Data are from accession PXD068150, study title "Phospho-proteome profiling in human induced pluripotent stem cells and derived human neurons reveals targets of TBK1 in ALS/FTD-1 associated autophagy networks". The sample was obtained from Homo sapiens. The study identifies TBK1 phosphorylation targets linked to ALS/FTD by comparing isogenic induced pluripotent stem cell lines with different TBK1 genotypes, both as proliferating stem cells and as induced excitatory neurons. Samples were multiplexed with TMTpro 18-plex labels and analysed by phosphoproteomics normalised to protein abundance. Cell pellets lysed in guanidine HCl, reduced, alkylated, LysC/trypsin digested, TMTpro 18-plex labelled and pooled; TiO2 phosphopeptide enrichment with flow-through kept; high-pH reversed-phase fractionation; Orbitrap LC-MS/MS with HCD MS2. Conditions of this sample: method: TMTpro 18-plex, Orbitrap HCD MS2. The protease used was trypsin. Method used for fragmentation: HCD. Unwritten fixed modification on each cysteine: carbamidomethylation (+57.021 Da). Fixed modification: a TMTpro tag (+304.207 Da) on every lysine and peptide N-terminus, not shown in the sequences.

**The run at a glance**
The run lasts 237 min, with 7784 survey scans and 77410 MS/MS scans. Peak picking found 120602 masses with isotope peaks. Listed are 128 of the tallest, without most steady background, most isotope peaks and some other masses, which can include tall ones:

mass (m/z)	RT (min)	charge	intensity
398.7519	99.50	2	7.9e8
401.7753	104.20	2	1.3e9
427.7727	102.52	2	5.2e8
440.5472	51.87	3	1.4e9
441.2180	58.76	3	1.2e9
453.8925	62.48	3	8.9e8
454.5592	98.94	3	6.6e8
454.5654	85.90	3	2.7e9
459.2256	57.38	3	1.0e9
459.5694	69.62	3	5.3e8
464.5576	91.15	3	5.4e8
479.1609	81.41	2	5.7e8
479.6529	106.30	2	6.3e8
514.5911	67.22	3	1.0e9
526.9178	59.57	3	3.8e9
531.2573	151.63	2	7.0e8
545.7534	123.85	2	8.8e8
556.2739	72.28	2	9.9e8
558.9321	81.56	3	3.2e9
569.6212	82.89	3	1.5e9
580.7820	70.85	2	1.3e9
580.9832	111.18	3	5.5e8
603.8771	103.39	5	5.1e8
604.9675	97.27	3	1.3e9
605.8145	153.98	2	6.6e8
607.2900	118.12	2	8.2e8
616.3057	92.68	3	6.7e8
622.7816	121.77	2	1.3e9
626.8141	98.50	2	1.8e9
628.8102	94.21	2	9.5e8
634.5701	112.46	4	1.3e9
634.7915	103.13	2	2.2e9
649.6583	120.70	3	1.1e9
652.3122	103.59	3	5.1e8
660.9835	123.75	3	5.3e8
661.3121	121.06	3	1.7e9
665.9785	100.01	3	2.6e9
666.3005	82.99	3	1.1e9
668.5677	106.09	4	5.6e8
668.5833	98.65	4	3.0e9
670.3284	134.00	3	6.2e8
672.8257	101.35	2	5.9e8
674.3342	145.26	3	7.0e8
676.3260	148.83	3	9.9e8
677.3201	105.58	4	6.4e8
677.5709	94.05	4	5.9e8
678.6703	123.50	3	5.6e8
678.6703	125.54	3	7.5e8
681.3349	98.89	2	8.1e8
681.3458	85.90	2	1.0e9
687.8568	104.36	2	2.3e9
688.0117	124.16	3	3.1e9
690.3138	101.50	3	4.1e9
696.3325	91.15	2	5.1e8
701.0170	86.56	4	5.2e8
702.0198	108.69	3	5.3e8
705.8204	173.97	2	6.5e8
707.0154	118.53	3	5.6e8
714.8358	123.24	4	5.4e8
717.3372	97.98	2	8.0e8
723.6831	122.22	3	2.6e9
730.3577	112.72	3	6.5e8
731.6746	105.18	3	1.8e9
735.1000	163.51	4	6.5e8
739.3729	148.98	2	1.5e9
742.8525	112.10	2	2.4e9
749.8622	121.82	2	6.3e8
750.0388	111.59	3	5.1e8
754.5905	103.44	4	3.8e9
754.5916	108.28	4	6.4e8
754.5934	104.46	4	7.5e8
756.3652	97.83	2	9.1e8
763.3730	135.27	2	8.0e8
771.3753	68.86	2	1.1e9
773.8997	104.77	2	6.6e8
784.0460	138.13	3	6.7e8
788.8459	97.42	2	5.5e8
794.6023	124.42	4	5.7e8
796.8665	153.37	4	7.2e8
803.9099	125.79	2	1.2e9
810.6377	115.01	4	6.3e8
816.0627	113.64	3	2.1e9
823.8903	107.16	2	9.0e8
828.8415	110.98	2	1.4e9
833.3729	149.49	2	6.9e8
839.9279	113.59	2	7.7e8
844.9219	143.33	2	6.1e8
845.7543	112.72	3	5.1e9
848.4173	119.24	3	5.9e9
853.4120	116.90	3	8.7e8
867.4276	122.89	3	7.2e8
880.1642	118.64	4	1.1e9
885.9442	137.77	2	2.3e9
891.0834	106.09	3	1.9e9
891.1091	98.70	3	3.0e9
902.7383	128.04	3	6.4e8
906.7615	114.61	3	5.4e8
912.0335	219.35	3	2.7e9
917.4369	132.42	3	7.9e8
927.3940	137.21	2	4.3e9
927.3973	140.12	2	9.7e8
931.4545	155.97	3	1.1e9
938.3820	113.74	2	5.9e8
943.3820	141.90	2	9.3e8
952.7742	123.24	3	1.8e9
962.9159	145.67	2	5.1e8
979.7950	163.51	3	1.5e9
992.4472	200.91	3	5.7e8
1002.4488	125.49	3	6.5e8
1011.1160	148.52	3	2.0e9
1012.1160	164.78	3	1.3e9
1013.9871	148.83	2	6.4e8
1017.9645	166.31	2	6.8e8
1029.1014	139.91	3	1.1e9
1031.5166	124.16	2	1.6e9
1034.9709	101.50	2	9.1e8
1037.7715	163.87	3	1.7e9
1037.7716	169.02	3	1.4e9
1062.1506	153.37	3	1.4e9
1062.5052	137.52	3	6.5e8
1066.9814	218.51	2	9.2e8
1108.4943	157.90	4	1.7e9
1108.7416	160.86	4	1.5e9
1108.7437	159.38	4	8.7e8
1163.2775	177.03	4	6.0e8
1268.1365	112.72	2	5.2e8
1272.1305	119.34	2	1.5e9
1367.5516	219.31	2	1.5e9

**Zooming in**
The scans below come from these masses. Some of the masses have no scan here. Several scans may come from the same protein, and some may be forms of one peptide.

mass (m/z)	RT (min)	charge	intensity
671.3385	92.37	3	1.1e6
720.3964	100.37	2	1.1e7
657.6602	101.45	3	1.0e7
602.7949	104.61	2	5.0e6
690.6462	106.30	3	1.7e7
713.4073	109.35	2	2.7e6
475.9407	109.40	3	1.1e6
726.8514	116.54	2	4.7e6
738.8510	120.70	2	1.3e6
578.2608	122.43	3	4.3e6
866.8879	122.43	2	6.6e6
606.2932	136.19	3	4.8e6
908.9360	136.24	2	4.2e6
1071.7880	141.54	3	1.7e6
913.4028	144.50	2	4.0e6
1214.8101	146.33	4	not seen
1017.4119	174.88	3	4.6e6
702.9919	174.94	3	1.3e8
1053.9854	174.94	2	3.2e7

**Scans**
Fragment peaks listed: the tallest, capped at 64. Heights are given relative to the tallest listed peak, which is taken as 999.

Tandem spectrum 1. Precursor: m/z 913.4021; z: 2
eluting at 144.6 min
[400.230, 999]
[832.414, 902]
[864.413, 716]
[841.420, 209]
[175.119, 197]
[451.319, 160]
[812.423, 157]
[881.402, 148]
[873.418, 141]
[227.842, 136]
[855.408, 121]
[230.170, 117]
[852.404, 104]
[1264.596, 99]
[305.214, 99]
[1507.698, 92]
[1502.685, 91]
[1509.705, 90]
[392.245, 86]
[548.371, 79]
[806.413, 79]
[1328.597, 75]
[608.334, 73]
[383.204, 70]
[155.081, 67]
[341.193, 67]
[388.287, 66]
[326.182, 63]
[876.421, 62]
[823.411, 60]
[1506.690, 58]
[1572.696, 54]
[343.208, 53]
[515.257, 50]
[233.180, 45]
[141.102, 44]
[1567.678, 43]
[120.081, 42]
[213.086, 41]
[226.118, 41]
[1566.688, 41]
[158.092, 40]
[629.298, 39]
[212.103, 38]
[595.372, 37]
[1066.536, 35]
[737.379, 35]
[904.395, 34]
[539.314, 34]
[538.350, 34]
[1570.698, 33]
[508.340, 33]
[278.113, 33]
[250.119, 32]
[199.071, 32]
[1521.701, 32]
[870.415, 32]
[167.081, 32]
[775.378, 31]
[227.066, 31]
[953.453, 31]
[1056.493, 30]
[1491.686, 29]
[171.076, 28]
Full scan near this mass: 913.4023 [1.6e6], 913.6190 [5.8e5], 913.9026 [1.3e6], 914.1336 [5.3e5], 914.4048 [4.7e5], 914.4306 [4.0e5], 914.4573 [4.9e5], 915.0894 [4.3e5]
Candidates: {"SFS[+79.9663]EDTLM[+15.9949]DGPAR": "98%"}
Explained peaks: 175.119 y1, 343.208 y3, 400.230 y4, 515.257 y5, 775.378 y7, 876.421 y8, 392.245 b1, 539.314 b2, 158.092 y1-NH3, 326.182 y3-NH3, 383.204 y4-NH3, 812.423 y8-CH4SO, 1056.493 y10-CH4SO, 608.334 b3-H3PO4, 737.379 b4-H3PO4, 852.404 b5-H3PO4, 953.453 b6-H3PO4, 1066.536 b7-H3PO4, 1328.597 b9-H3PO4, 864.413 parent-H3PO4++, 881.402 parent-CH4SO++, 904.395 parent-H2O++, 155.081 internal-GP, 226.118 internal-GPA, 120.081 Imm-F, 305.214 whole tag

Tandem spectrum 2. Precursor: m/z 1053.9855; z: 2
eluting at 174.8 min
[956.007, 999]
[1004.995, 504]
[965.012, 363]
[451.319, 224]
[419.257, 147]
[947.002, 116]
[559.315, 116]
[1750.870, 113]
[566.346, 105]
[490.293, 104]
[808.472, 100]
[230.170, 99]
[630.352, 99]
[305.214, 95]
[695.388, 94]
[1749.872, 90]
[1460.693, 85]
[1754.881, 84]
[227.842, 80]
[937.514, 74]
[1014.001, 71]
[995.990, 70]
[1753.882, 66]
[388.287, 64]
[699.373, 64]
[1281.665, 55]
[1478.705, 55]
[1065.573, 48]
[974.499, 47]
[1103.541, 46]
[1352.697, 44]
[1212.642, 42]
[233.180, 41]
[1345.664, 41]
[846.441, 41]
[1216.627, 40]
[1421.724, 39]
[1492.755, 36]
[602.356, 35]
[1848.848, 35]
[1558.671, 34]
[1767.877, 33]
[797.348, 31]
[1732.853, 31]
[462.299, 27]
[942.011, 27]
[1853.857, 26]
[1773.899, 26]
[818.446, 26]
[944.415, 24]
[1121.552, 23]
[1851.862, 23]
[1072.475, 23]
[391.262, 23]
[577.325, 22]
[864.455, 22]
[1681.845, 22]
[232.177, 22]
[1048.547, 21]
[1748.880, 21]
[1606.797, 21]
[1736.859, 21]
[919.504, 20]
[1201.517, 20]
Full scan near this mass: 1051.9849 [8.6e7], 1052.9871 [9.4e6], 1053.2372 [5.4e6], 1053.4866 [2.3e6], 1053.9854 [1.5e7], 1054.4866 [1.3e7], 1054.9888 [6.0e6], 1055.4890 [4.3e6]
Candidates: {"NAS[+79.9663]AS[+79.9663]FQELEDK": "99%"}
Explained peaks: 451.319 y1, 566.346 y2, 695.388 y3, 808.472 y4, 937.514 y5, 1065.573 y6, 1212.642 y7, 419.257 b1, 490.293 b2, 919.504 y5-H2O, 1048.547 y6-NH3, 1281.665 y8-H3PO4, 1352.697 y9-H3PO4, 559.315 b3-H3PO4, 630.352 b4-H3PO4, 797.348 b5-H3PO4, 944.415 b6-H3PO4, 1072.475 b7-H3PO4, 1201.517 b8-H3PO4, 1558.671 b11-H3PO4, 391.262 a1, 462.299 a2, 1004.995 parent-H3PO4++, 305.214 whole tag

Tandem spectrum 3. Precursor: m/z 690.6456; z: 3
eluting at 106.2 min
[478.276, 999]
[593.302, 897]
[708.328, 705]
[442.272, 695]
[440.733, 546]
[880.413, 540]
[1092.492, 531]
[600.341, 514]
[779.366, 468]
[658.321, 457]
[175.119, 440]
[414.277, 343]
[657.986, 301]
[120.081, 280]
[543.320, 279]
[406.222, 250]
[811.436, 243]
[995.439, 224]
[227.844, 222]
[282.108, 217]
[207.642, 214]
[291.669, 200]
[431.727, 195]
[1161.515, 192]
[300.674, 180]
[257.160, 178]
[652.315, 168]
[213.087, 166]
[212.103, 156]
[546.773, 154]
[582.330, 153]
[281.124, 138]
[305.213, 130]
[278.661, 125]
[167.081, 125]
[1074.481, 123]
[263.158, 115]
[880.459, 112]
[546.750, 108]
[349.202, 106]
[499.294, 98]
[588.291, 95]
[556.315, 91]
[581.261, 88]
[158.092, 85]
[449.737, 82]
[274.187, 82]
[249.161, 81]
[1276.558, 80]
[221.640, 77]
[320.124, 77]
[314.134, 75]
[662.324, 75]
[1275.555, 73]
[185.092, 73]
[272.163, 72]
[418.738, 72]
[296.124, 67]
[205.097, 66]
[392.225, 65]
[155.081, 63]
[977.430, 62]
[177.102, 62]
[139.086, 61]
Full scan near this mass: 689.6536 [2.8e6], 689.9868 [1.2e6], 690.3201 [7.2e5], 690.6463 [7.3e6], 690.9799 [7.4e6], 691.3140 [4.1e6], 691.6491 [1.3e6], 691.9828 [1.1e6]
Candidates: {"HTGPNSPDT[+79.9663]AN[+0.9840]DGFVR": "80%"}
Explained peaks: 175.119 y1, 274.187 y2, 478.276 y4, 593.302 y5, 708.328 y6, 779.366 y7, 442.272 b1, 221.640 b1++, 543.320 b2, 272.163 b2++, 600.341 b3, 300.674 b3++, 349.202 b4++, 811.436 b5, 406.222 b5++, 449.737 b6++, 158.092 y1-NH3, 257.160 y2-NH3, 977.430 y9-H3PO4, 1074.481 y10-H3PO4, 1161.515 y11-H3PO4, 581.261 y11-H3PO4++, 1275.555 y12-H3PO4, 263.158 b2-H2O++, 582.330 b3-H2O, 291.669 b3-H2O++, 880.459 b6-H2O, 440.733 b6-H2O++, 546.773 b8-H2O++, 414.277 a1, 657.986 parent-H3PO4+++, 155.081 internal-GP, 167.081 internal-SP-H2O, 177.102 internal-GF-CO, 185.092 internal-SP, 205.097 internal-GF, 212.103 internal-PN, 213.087 internal-PD, 320.124 internal-DGF, 120.081 Imm-F, 305.213 whole tag, 658.321 parent-H3PO4+++ 13C, 1276.558 y12-H3PO4 13C

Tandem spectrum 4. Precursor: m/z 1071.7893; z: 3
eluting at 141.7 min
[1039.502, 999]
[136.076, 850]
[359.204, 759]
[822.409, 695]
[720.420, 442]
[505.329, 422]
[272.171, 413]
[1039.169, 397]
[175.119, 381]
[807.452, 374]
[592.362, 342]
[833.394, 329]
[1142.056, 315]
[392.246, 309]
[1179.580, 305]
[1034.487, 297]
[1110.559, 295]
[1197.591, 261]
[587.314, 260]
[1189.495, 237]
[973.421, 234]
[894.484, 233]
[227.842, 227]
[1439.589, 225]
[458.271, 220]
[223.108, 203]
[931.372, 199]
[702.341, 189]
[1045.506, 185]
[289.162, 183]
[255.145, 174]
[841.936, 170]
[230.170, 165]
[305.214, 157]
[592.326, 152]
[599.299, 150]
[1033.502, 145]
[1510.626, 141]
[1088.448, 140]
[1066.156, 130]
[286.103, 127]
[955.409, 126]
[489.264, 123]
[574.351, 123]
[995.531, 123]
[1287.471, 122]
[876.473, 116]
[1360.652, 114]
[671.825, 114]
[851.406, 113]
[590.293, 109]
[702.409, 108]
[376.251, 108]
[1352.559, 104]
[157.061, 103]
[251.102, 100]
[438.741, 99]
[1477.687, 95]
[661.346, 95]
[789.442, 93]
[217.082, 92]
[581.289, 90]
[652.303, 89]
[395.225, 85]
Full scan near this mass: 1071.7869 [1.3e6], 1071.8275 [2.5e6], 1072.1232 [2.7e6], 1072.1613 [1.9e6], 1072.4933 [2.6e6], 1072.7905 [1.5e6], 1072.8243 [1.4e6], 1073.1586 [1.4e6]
Candidates: {"SISQSSTDSYSSAASYTDSS[+79.9663]DDEVSPR": "55%", "SISQSSTDSYSSAASYTDS[+79.9663]SDDEVSPR": "45%"}
Localization is not certain.
Explained peaks (top candidate): 175.119 y1, 272.171 y2, 359.204 y3, 458.271 y4, 587.314 y5, 702.341 y6, 1287.471 y11, 392.246 b1, 505.329 b2, 592.362 b3, 720.420 b4, 807.452 b5, 894.484 b6, 995.531 b7, 1110.559 b8, 1197.591 b9, 1360.652 b10, 255.145 y2-NH3, 973.421 y9-H3PO4, 1088.448 y10-H3PO4, 1189.495 y11-H3PO4, 1352.559 y12-H3PO4, 1439.589 y13-H3PO4, 1510.626 y14-H3PO4, 574.351 b3-H2O, 702.409 b4-H2O, 789.442 b5-H2O, 876.473 b6-H2O, 1179.580 b9-H2O, 217.082 internal-TD, 223.108 internal-SY-CO, 251.102 internal-SY, 136.076 Imm-Y, 305.214 whole tag

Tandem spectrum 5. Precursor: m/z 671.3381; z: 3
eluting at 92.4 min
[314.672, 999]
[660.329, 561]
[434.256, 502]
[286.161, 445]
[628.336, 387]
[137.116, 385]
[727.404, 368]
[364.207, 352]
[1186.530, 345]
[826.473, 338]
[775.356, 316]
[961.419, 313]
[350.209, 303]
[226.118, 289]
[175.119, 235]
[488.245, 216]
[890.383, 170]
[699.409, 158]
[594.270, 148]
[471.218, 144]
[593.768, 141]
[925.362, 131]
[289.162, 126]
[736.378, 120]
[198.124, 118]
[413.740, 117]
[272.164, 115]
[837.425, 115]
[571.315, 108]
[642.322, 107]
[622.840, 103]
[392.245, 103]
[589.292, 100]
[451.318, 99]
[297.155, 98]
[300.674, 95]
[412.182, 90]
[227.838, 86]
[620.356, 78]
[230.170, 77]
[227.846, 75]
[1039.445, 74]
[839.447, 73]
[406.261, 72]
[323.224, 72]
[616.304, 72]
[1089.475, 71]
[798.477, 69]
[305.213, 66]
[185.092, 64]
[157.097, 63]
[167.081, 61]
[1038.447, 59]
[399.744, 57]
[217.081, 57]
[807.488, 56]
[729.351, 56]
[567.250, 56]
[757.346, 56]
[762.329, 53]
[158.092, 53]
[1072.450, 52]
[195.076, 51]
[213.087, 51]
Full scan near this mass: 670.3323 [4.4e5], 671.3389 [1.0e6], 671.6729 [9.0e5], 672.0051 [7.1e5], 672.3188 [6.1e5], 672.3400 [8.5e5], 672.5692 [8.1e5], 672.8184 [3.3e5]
Candidates: {"EHGVVPQADN[+0.9840]ATPSER": "99%"}
Explained peaks: 175.119 y1, 488.245 y4, 589.292 y5, 660.329 y6, 775.356 y7, 890.383 y8, 961.419 y9, 1089.475 y10, 1186.530 y11, 593.768 y11++, 434.256 b1, 571.315 b2, 286.161 b2++, 628.336 b3, 314.672 b3++, 727.404 b4, 364.207 b4++, 826.473 b5, 413.740 b5++, 158.092 y1-NH3, 471.218 y4-NH3, 642.322 y6-H2O, 757.346 y7-H2O, 1072.450 y10-NH3, 406.261 a1, 699.409 a4, 798.477 a5, 157.097 internal-GV, 167.081 internal-PS-H2O, 185.092 internal-PS, 198.124 internal-PQ-CO, 217.081 internal-SE, 226.118 internal-PQ, 297.155 internal-PQA, 412.182 internal-PQAD, 305.213 whole tag, 594.270 y11++ 13C

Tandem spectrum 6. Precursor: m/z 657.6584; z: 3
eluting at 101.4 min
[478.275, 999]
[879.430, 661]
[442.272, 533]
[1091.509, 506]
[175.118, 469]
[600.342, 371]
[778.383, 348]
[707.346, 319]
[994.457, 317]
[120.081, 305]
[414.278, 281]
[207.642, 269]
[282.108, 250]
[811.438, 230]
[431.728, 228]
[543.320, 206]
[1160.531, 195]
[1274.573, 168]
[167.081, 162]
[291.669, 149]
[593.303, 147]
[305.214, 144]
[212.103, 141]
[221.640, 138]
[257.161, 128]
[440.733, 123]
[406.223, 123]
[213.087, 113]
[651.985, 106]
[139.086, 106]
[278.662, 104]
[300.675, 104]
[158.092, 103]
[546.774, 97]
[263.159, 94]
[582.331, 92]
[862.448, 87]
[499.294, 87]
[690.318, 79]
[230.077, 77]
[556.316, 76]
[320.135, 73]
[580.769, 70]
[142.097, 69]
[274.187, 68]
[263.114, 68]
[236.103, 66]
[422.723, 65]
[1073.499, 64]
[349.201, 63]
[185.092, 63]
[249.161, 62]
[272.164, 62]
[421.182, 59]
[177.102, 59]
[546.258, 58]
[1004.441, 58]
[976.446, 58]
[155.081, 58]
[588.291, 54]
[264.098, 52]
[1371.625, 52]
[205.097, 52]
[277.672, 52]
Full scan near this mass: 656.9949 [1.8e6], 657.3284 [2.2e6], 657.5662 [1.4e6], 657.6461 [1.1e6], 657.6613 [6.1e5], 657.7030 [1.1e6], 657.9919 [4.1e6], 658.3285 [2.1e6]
Candidates: {"HTGPNS[-18.0106]PDTANDGFVR": "90%"}
Explained peaks: 175.118 y1, 274.187 y2, 478.275 y4, 593.303 y5, 707.346 y6, 778.383 y7, 879.430 y8, 994.457 y9, 1091.509 y10, 546.258 y10++, 1160.531 y11, 580.769 y11++, 1274.573 y12, 1371.625 y13, 442.272 b1, 221.640 b1++, 543.320 b2, 272.164 b2++, 600.342 b3, 300.675 b3++, 349.201 b4++, 811.438 b5, 406.223 b5++, 440.733 b6++, 546.774 b8++, 158.092 y1-NH3, 257.161 y2-NH3, 690.318 y6-NH3, 976.446 y9-H2O, 1073.499 y10-H2O, 263.159 b2-H2O++, 582.331 b3-H2O, 291.669 b3-H2O++, 862.448 b6-H2O, 431.728 b6-H2O++, 588.291 b9-H2O++, 414.278 a1, 651.985 parent-NH3+++, 139.086 internal-S[-18.0106]P-CO, 155.081 internal-GP, 167.081 internal-S[-18.0106]P, 177.102 internal-GF-CO, 185.092 internal-PD-CO, 205.097 internal-GF, 212.103 internal-PN, 213.087 internal-PD, 230.077 internal-ND, 264.098 internal-S[-18.0106]PD-H2O, 282.108 internal-S[-18.0106]PD, 120.081 Imm-F, 305.214 whole tag

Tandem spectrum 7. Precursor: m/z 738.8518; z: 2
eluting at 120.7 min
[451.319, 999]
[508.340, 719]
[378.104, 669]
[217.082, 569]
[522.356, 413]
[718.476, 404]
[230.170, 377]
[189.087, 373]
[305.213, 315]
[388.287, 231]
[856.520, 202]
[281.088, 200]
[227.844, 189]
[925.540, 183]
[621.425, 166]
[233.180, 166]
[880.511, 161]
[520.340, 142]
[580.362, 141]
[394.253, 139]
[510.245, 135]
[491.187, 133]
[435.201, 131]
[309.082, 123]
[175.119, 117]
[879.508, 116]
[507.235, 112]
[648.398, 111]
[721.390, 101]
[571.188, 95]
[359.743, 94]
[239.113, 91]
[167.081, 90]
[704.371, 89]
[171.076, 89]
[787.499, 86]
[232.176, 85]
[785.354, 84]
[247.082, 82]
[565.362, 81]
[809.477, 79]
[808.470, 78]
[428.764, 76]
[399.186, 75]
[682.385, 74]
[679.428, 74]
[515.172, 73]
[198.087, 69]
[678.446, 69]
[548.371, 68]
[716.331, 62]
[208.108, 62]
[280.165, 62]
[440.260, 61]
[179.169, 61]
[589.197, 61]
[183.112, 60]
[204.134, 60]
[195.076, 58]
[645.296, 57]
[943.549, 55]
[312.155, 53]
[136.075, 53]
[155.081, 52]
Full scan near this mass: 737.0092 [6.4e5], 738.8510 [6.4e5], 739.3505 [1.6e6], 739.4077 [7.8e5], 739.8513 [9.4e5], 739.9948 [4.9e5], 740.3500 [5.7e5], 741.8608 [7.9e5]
Candidates: no confident match

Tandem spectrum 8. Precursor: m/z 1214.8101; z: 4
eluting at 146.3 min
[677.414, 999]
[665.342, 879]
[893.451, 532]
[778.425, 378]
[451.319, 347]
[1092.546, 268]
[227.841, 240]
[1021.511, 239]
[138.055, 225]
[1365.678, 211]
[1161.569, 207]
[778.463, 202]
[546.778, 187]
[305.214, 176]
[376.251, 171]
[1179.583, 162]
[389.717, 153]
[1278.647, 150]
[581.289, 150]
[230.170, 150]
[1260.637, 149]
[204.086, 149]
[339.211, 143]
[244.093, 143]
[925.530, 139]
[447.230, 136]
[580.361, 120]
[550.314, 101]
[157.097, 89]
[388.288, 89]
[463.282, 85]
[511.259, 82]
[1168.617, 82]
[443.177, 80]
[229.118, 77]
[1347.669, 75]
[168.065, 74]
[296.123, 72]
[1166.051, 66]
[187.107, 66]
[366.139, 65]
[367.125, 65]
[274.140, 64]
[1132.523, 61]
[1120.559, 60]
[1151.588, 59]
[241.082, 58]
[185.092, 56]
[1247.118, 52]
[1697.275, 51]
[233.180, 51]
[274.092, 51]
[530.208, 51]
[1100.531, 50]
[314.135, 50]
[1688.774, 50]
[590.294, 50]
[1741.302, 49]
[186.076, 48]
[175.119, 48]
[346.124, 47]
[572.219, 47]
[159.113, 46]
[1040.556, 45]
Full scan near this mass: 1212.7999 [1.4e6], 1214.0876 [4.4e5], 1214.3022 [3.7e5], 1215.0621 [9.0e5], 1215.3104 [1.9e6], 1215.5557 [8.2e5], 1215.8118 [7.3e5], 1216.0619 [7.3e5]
Candidates: {"ASSDLDQASVSPSEEENSESSSES[+79.9663]EKTSDQDFTPEK": "20%", "ASSDLDQASVSPSEEENSESSSESEKTS[+79.9663]DQDFTPEK": "20%", "ASSDLDQASVSPSEEENSESSSESEKT[+79.9663]SDQDFTPEK": "15%", "ASSDLDQASVSPSEEENS[+79.9663]ESSSESEKTSDQDFTPEK": "10%"}
Localization is not certain.
Explained peaks (top candidate): 451.319 y1, 580.361 y2, 677.414 y3, 339.211 y3++, 778.463 y4, 925.530 y5, 1040.556 y6, 1168.617 y7, 1100.531 y13++, 376.251 b1, 463.282 b2, 550.314 b3, 665.342 b4, 778.425 b5, 893.451 b6, 1021.511 b7, 1092.546 b8, 1179.583 b9, 1278.647 b10, 1365.678 b11, 1151.588 y7-NH3, 1697.275 y25-H3PO4++, 1161.569 b9-H2O, 1260.637 b10-H2O, 1347.669 b11-H2O, 157.097 internal-SP-CO, 159.113 internal-SV-CO, 185.092 internal-SP, 187.107 internal-SV, 229.118 internal-DL, 244.093 internal-DQ, 274.140 internal-SVS, 296.123 internal-PSE-H2O, 314.135 internal-PSE, 346.124 internal-SEE, 443.177 internal-PSEE, 572.219 internal-PSEEE, 305.214 whole tag

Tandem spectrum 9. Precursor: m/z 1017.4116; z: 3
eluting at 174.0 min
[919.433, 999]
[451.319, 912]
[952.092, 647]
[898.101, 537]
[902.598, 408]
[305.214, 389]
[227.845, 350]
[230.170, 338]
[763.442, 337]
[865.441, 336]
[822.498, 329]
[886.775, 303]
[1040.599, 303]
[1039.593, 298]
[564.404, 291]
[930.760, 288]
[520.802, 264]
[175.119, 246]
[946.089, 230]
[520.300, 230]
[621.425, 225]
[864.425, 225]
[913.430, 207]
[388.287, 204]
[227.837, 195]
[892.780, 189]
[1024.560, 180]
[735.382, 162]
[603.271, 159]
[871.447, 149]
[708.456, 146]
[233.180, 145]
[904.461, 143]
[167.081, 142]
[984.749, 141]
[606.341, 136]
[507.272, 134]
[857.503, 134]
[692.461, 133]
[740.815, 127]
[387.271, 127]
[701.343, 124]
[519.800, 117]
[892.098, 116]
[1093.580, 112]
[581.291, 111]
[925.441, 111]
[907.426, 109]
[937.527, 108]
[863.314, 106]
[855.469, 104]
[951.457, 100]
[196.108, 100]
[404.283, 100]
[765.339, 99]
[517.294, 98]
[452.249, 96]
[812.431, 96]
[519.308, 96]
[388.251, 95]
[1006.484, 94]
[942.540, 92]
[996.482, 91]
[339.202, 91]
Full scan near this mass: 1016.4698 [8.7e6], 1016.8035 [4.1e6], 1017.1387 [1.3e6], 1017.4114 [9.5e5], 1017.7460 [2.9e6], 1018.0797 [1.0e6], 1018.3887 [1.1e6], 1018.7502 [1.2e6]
Candidates: {"M[+15.9949]ES[+79.9663]DS[+79.9663]DS[+79.9663]DKS[+79.9663]SDNSGLK": "90%", "M[+15.9949]ES[+79.9663]DS[+79.9663]DS[+79.9663]DKSS[+79.9663]DNSGLK": "5%"}
Localization is not certain.
Explained peaks (top candidate): 451.319 y1, 564.404 y2, 621.425 y3, 708.456 y4, 822.498 y5, 937.527 y6, 1024.560 y7, 812.431 y9++, 452.249 b1, 581.291 b2, 863.314 b4, 1093.580 y8-H3PO4, 763.442 y9-H3PO4++, 904.461 y11-H3PO4++, 517.294 b2-CH4SO, 765.339 b4-H3PO4, 984.749 parent-H3PO4+++, 305.214 whole tag

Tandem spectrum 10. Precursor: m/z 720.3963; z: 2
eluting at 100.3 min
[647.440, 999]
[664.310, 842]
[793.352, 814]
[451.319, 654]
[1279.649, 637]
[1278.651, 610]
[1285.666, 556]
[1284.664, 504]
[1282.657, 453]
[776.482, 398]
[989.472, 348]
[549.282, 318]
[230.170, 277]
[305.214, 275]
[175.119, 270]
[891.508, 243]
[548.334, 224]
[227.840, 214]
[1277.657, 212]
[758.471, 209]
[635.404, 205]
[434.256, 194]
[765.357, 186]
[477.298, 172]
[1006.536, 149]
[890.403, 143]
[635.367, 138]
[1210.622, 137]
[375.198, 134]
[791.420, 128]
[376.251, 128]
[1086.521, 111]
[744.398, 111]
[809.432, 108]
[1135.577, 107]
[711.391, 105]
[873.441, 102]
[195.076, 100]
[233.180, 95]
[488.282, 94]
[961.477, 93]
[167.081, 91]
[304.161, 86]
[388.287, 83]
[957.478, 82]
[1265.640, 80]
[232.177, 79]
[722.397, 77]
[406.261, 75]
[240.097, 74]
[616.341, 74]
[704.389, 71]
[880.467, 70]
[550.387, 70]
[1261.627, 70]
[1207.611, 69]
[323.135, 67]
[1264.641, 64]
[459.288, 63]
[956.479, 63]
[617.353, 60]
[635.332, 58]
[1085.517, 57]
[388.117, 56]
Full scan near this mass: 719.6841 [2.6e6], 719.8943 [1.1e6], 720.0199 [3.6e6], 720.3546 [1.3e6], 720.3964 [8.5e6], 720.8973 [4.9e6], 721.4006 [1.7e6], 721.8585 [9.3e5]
Candidates: {"EDDEPVK": "99%"}
Explained peaks: 451.319 y1, 550.387 y2, 647.440 y3, 776.482 y4, 891.508 y5, 1006.536 y6, 434.256 b1, 549.282 b2, 664.310 b3, 793.352 b4, 890.403 b5, 989.472 b6, 758.471 y4-H2O, 406.261 a1, 765.357 a4, 961.477 a6, 711.391 parent-H2O++, 305.214 whole tag
Probably mixed in: ATASSSAQEM[+15.9949]EQQLAER (3+, m/z 719.68): 175.119 y1, 304.161 y2, 375.198 y3, 477.298 b2, 488.282 y4, 548.334 b3, 616.341 y5, 635.367 b4, 722.397 b5, 744.398 y6, 809.432 b6, 873.441 y7, 880.467 b7

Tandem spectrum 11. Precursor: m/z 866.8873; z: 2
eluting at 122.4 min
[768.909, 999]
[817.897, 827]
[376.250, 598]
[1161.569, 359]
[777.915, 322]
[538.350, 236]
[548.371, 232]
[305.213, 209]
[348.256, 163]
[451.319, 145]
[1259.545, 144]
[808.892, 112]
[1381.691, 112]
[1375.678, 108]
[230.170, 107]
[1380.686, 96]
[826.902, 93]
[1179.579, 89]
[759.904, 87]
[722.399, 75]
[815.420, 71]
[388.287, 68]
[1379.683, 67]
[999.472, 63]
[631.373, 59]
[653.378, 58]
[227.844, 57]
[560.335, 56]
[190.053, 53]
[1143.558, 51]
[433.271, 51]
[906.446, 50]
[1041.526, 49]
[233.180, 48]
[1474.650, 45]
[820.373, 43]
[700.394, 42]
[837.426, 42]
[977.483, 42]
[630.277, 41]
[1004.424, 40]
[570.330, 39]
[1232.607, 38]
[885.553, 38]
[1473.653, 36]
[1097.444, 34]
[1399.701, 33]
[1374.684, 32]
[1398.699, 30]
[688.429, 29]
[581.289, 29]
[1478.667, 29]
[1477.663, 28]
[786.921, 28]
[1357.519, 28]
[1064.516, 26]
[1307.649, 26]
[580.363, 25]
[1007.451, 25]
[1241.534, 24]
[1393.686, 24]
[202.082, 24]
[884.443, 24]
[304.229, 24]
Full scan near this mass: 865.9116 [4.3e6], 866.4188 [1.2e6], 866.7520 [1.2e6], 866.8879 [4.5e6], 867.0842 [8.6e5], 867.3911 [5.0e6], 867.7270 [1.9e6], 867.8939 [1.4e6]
Candidates: {"APSAS[+79.9663]DS[+79.9663]DSK": "99%"}
Explained peaks: 451.319 y1, 538.350 y2, 653.378 y3, 820.373 y4, 1357.519 y9, 376.250 b1, 560.335 b3, 631.373 b4, 722.399 y4-H3PO4, 837.426 y5-H3PO4, 1004.424 y6-H3PO4, 1259.545 y9-H3PO4, 630.277 y9-H3PO4++, 700.394 b5-H3PO4, 815.420 b6-H3PO4, 1097.444 b8-H3PO4, 348.256 a1, 817.897 parent-H3PO4++, 305.213 whole tag

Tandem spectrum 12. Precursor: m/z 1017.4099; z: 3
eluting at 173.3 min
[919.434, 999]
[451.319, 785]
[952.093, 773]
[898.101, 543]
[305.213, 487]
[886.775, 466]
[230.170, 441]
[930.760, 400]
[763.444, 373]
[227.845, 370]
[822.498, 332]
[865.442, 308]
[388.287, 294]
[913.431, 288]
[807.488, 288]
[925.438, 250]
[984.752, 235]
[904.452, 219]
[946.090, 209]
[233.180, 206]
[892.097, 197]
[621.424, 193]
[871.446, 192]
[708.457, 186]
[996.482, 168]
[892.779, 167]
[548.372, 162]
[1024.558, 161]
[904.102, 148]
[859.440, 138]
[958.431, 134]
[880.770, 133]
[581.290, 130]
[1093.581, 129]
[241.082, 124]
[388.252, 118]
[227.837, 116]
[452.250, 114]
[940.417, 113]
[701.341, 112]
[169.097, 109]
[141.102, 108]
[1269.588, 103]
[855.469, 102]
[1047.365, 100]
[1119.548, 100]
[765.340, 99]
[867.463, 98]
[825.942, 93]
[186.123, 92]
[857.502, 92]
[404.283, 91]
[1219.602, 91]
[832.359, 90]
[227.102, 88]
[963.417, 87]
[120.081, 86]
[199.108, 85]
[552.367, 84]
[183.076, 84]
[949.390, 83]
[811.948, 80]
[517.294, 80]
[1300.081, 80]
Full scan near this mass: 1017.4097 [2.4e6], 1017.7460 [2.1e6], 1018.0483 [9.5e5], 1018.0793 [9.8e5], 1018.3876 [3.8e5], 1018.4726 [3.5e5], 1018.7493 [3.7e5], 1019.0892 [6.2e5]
Same precursor as scan 9. The peaks in common include that scan's b1, b2, y1, y3, y4, y5 and y7.
Candidates: {"M[+15.9949]ES[+79.9663]DS[+79.9663]DS[+79.9663]DKS[+79.9663]SDNSGLK": "90%"}
Explained peaks: 451.319 y1, 621.424 y3, 708.457 y4, 822.498 y5, 1024.558 y7, 452.250 b1, 581.290 b2, 1093.581 y8-H3PO4, 763.444 y9-H3PO4++, 904.452 y11-H3PO4++, 517.294 b2-CH4SO, 765.340 b4-H3PO4, 1047.365 b6-H3PO4, 984.752 parent-H3PO4+++, 305.213 whole tag

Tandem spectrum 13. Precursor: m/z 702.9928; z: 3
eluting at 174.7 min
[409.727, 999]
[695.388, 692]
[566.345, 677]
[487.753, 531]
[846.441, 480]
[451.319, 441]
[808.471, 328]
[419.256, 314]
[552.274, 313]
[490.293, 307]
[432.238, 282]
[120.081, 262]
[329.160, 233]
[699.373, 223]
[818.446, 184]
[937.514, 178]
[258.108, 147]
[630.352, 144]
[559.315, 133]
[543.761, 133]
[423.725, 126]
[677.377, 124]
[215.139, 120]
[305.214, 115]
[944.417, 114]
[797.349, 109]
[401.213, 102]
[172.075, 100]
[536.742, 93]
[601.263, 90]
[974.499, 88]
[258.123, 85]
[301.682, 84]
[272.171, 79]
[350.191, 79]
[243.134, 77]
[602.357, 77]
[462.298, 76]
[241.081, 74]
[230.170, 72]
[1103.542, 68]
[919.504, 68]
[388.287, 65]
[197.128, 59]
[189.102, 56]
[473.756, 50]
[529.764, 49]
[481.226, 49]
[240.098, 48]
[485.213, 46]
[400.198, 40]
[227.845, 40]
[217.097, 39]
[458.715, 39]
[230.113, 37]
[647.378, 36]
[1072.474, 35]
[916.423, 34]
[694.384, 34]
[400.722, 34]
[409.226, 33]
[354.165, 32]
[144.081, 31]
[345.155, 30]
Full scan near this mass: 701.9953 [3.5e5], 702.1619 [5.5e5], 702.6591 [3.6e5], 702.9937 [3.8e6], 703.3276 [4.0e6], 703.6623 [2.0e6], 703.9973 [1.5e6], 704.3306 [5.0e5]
The same neutral mass as scan 2, at another charge and at about the same time. The peaks in common include scan 2's b1, b2, y1, y2, y3, y4 and y5.
Candidates: {"NAS[+79.9663]AS[+79.9663]FQELEDK": "99%"}
Explained peaks: 451.319 y1, 566.345 y2, 695.388 y3, 808.471 y4, 937.514 y5, 419.256 b1, 490.293 b2, 677.377 y3-H2O, 919.504 y5-H2O, 559.315 b3-H3PO4, 630.352 b4-H3PO4, 797.349 b5-H3PO4, 944.417 b6-H3PO4, 1072.474 b7-H3PO4, 462.298 a2, 215.139 internal-EL-CO, 230.113 internal-QE-CO, 240.098 internal-QE-H2O, 243.134 internal-EL, 258.108 internal-QE, 120.081 Imm-F, 305.214 whole tag

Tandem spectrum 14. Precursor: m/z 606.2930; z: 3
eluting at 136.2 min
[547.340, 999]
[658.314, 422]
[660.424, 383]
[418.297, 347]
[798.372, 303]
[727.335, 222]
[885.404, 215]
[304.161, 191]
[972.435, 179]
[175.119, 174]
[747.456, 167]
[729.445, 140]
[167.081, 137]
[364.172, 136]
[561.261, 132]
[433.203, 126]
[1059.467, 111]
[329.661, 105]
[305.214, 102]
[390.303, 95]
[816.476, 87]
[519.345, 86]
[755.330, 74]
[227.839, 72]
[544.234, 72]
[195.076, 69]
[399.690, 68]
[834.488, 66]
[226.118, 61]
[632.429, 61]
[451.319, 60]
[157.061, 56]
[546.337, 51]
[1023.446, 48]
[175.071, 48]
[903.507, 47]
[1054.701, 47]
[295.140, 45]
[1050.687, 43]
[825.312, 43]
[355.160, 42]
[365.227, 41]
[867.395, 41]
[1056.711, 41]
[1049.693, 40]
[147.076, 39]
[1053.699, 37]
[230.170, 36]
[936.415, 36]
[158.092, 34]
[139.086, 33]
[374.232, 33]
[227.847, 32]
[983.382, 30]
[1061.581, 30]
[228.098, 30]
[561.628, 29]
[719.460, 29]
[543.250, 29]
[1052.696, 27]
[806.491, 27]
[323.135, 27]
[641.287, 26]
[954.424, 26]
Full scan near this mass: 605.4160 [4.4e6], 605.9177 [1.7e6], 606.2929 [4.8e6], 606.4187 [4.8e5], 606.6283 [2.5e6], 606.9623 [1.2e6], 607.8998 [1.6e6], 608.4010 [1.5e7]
Candidates: {"LELSSSAS[+79.9663]PQEER": "99%"}
Explained peaks: 175.119 y1, 304.161 y2, 433.203 y3, 561.261 y4, 658.314 y5, 329.661 y5++, 825.312 y6, 983.382 y8, 418.297 b1, 547.340 b2, 660.424 b3, 747.456 b4, 834.488 b5, 158.092 y1-NH3, 543.250 y4-H2O, 544.234 y4-NH3, 641.287 y5-NH3, 727.335 y6-H3PO4, 364.172 y6-H3PO4++, 798.372 y7-H3PO4, 399.690 y7-H3PO4++, 885.404 y8-H3PO4, 972.435 y9-H3PO4, 1059.467 y10-H3PO4, 729.445 b4-H2O, 816.476 b5-H2O, 903.507 b6-H2O, 1061.581 b8-H3PO4, 390.303 a1, 519.345 a2, 632.429 a3, 719.460 a4, 806.491 a5, 147.076 internal-SS-CO, 157.061 internal-SS-H2O, 175.071 internal-SS, 226.118 internal-PQ, 355.160 internal-PQE, 305.214 whole tag

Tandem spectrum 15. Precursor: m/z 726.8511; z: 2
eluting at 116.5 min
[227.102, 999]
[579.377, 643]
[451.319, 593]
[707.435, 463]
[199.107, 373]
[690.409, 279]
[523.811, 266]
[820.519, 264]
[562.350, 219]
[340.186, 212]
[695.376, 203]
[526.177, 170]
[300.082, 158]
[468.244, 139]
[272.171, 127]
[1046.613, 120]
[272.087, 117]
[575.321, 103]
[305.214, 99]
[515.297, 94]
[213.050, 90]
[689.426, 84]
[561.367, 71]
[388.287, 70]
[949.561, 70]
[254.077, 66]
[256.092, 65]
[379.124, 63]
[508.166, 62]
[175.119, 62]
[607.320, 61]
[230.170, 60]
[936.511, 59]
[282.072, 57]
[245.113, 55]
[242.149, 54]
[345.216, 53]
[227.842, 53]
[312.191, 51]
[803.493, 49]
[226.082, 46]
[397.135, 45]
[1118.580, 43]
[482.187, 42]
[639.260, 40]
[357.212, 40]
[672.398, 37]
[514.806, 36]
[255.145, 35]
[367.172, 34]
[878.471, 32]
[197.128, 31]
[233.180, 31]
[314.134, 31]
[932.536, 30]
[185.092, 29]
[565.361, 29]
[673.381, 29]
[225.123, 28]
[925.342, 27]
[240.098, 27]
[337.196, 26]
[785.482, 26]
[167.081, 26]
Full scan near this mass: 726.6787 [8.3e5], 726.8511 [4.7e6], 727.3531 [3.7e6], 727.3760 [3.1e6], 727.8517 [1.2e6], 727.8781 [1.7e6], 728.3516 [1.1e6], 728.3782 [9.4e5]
Candidates: no peptide assigned

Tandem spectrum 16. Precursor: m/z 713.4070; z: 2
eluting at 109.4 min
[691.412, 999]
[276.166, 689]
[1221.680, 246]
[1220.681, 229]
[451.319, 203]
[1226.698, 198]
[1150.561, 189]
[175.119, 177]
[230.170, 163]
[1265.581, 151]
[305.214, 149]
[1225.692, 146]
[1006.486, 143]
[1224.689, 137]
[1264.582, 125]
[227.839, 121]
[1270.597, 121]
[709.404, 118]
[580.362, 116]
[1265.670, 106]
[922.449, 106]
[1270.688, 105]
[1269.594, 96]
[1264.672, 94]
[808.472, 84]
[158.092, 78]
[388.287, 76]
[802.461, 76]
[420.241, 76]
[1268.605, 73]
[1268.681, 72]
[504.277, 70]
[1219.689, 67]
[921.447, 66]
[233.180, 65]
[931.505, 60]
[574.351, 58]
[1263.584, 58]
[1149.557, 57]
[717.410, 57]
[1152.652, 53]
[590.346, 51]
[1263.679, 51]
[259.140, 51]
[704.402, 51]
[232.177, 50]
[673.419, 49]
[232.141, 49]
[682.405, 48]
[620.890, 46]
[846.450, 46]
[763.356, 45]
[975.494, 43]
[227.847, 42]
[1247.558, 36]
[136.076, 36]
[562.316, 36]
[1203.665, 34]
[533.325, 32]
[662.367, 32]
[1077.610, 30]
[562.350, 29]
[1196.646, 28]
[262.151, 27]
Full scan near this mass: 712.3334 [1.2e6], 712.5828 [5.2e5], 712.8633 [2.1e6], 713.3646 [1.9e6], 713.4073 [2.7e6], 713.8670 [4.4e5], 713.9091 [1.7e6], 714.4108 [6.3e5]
Candidates: {"EPSVEEK": "90%"}
Explained peaks: 451.319 y1, 580.362 y2, 709.404 y3, 808.472 y4, 717.410 b4, 846.450 b5, 975.494 b6, 562.350 y2-H2O, 590.346 a3, 704.402 parent-H2O++, 305.214 whole tag
Probably mixed in: DLEGSDIDTR (2+, m/z 712.86): 175.119 y1, 276.166 y2, 504.277 y4, 533.325 b2, 662.367 b3, 763.356 y7, 921.447 b6, 1149.557 b8

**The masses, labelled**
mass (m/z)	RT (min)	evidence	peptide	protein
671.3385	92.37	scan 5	EHGVVPQADN[+0.9840]ATPSER	DNAJC2
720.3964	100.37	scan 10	EDDEPVK	HDGFL2
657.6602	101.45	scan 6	HTGPNS[-18.0106]PDTANDGFVR	HNRNPH1 (or a close relative)
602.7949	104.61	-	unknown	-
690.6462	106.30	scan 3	HTGPNSPDT[+79.9663]AN[+0.9840]DGFVR (uncertain)	HNRNPH1 (or a close relative), if the peptide is right
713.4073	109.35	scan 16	EPSVEEK	HDGFL2
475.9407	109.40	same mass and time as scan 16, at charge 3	EPSVEEK	HDGFL2
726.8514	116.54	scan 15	unknown	-
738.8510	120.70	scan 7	unknown	-
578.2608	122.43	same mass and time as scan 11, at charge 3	APSAS[+79.9663]DS[+79.9663]DSK	HDGFL2
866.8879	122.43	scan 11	APSAS[+79.9663]DS[+79.9663]DSK	HDGFL2
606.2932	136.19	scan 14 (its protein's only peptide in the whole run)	LELSSSAS[+79.9663]PQEER	AMBRA1 (rests on one peptide)
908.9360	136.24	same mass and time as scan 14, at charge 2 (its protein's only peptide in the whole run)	LELSSSAS[+79.9663]PQEER	AMBRA1 (rests on one peptide)
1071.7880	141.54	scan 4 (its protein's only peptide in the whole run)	SISQSSTDSYSSAASYTDSS[+79.9663]DDEVSPR (site uncertain)	AHCYL1 (rests on one peptide)
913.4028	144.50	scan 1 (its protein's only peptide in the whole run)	SFS[+79.9663]EDTLM[+15.9949]DGPAR	SH2D3A (rests on one peptide)
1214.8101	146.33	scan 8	ASSDLDQASVSPSEEENSESSSES[+79.9663]EKTSDQDFTPEK (only a guess)	HDGFL2, if the peptide is right
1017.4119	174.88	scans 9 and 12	M[+15.9949]ES[+79.9663]DS[+79.9663]DS[+79.9663]DKS[+79.9663]SDNSGLK	HDGFL2
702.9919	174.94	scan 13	NAS[+79.9663]AS[+79.9663]FQELEDK	DNAJC2
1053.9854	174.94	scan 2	NAS[+79.9663]AS[+79.9663]FQELEDK	DNAJC2

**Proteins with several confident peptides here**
- Scans 2, 5 and 13: 2 peptides of DnaJ homolog subfamily C member 2 (DNAJC2, Q99543). These scans cover residues 45-56 and 528-543 of its 621 residues.
- Scans 9, 10, 11, 12 and 16: 4 peptides of Hepatoma-derived growth factor-related protein 2 (HDGFL2, Q7Z4V5). These scans cover residues 140-156, 228-237, 376-382 and 468-474 of its 671 residues. Scan 8 may belong here too.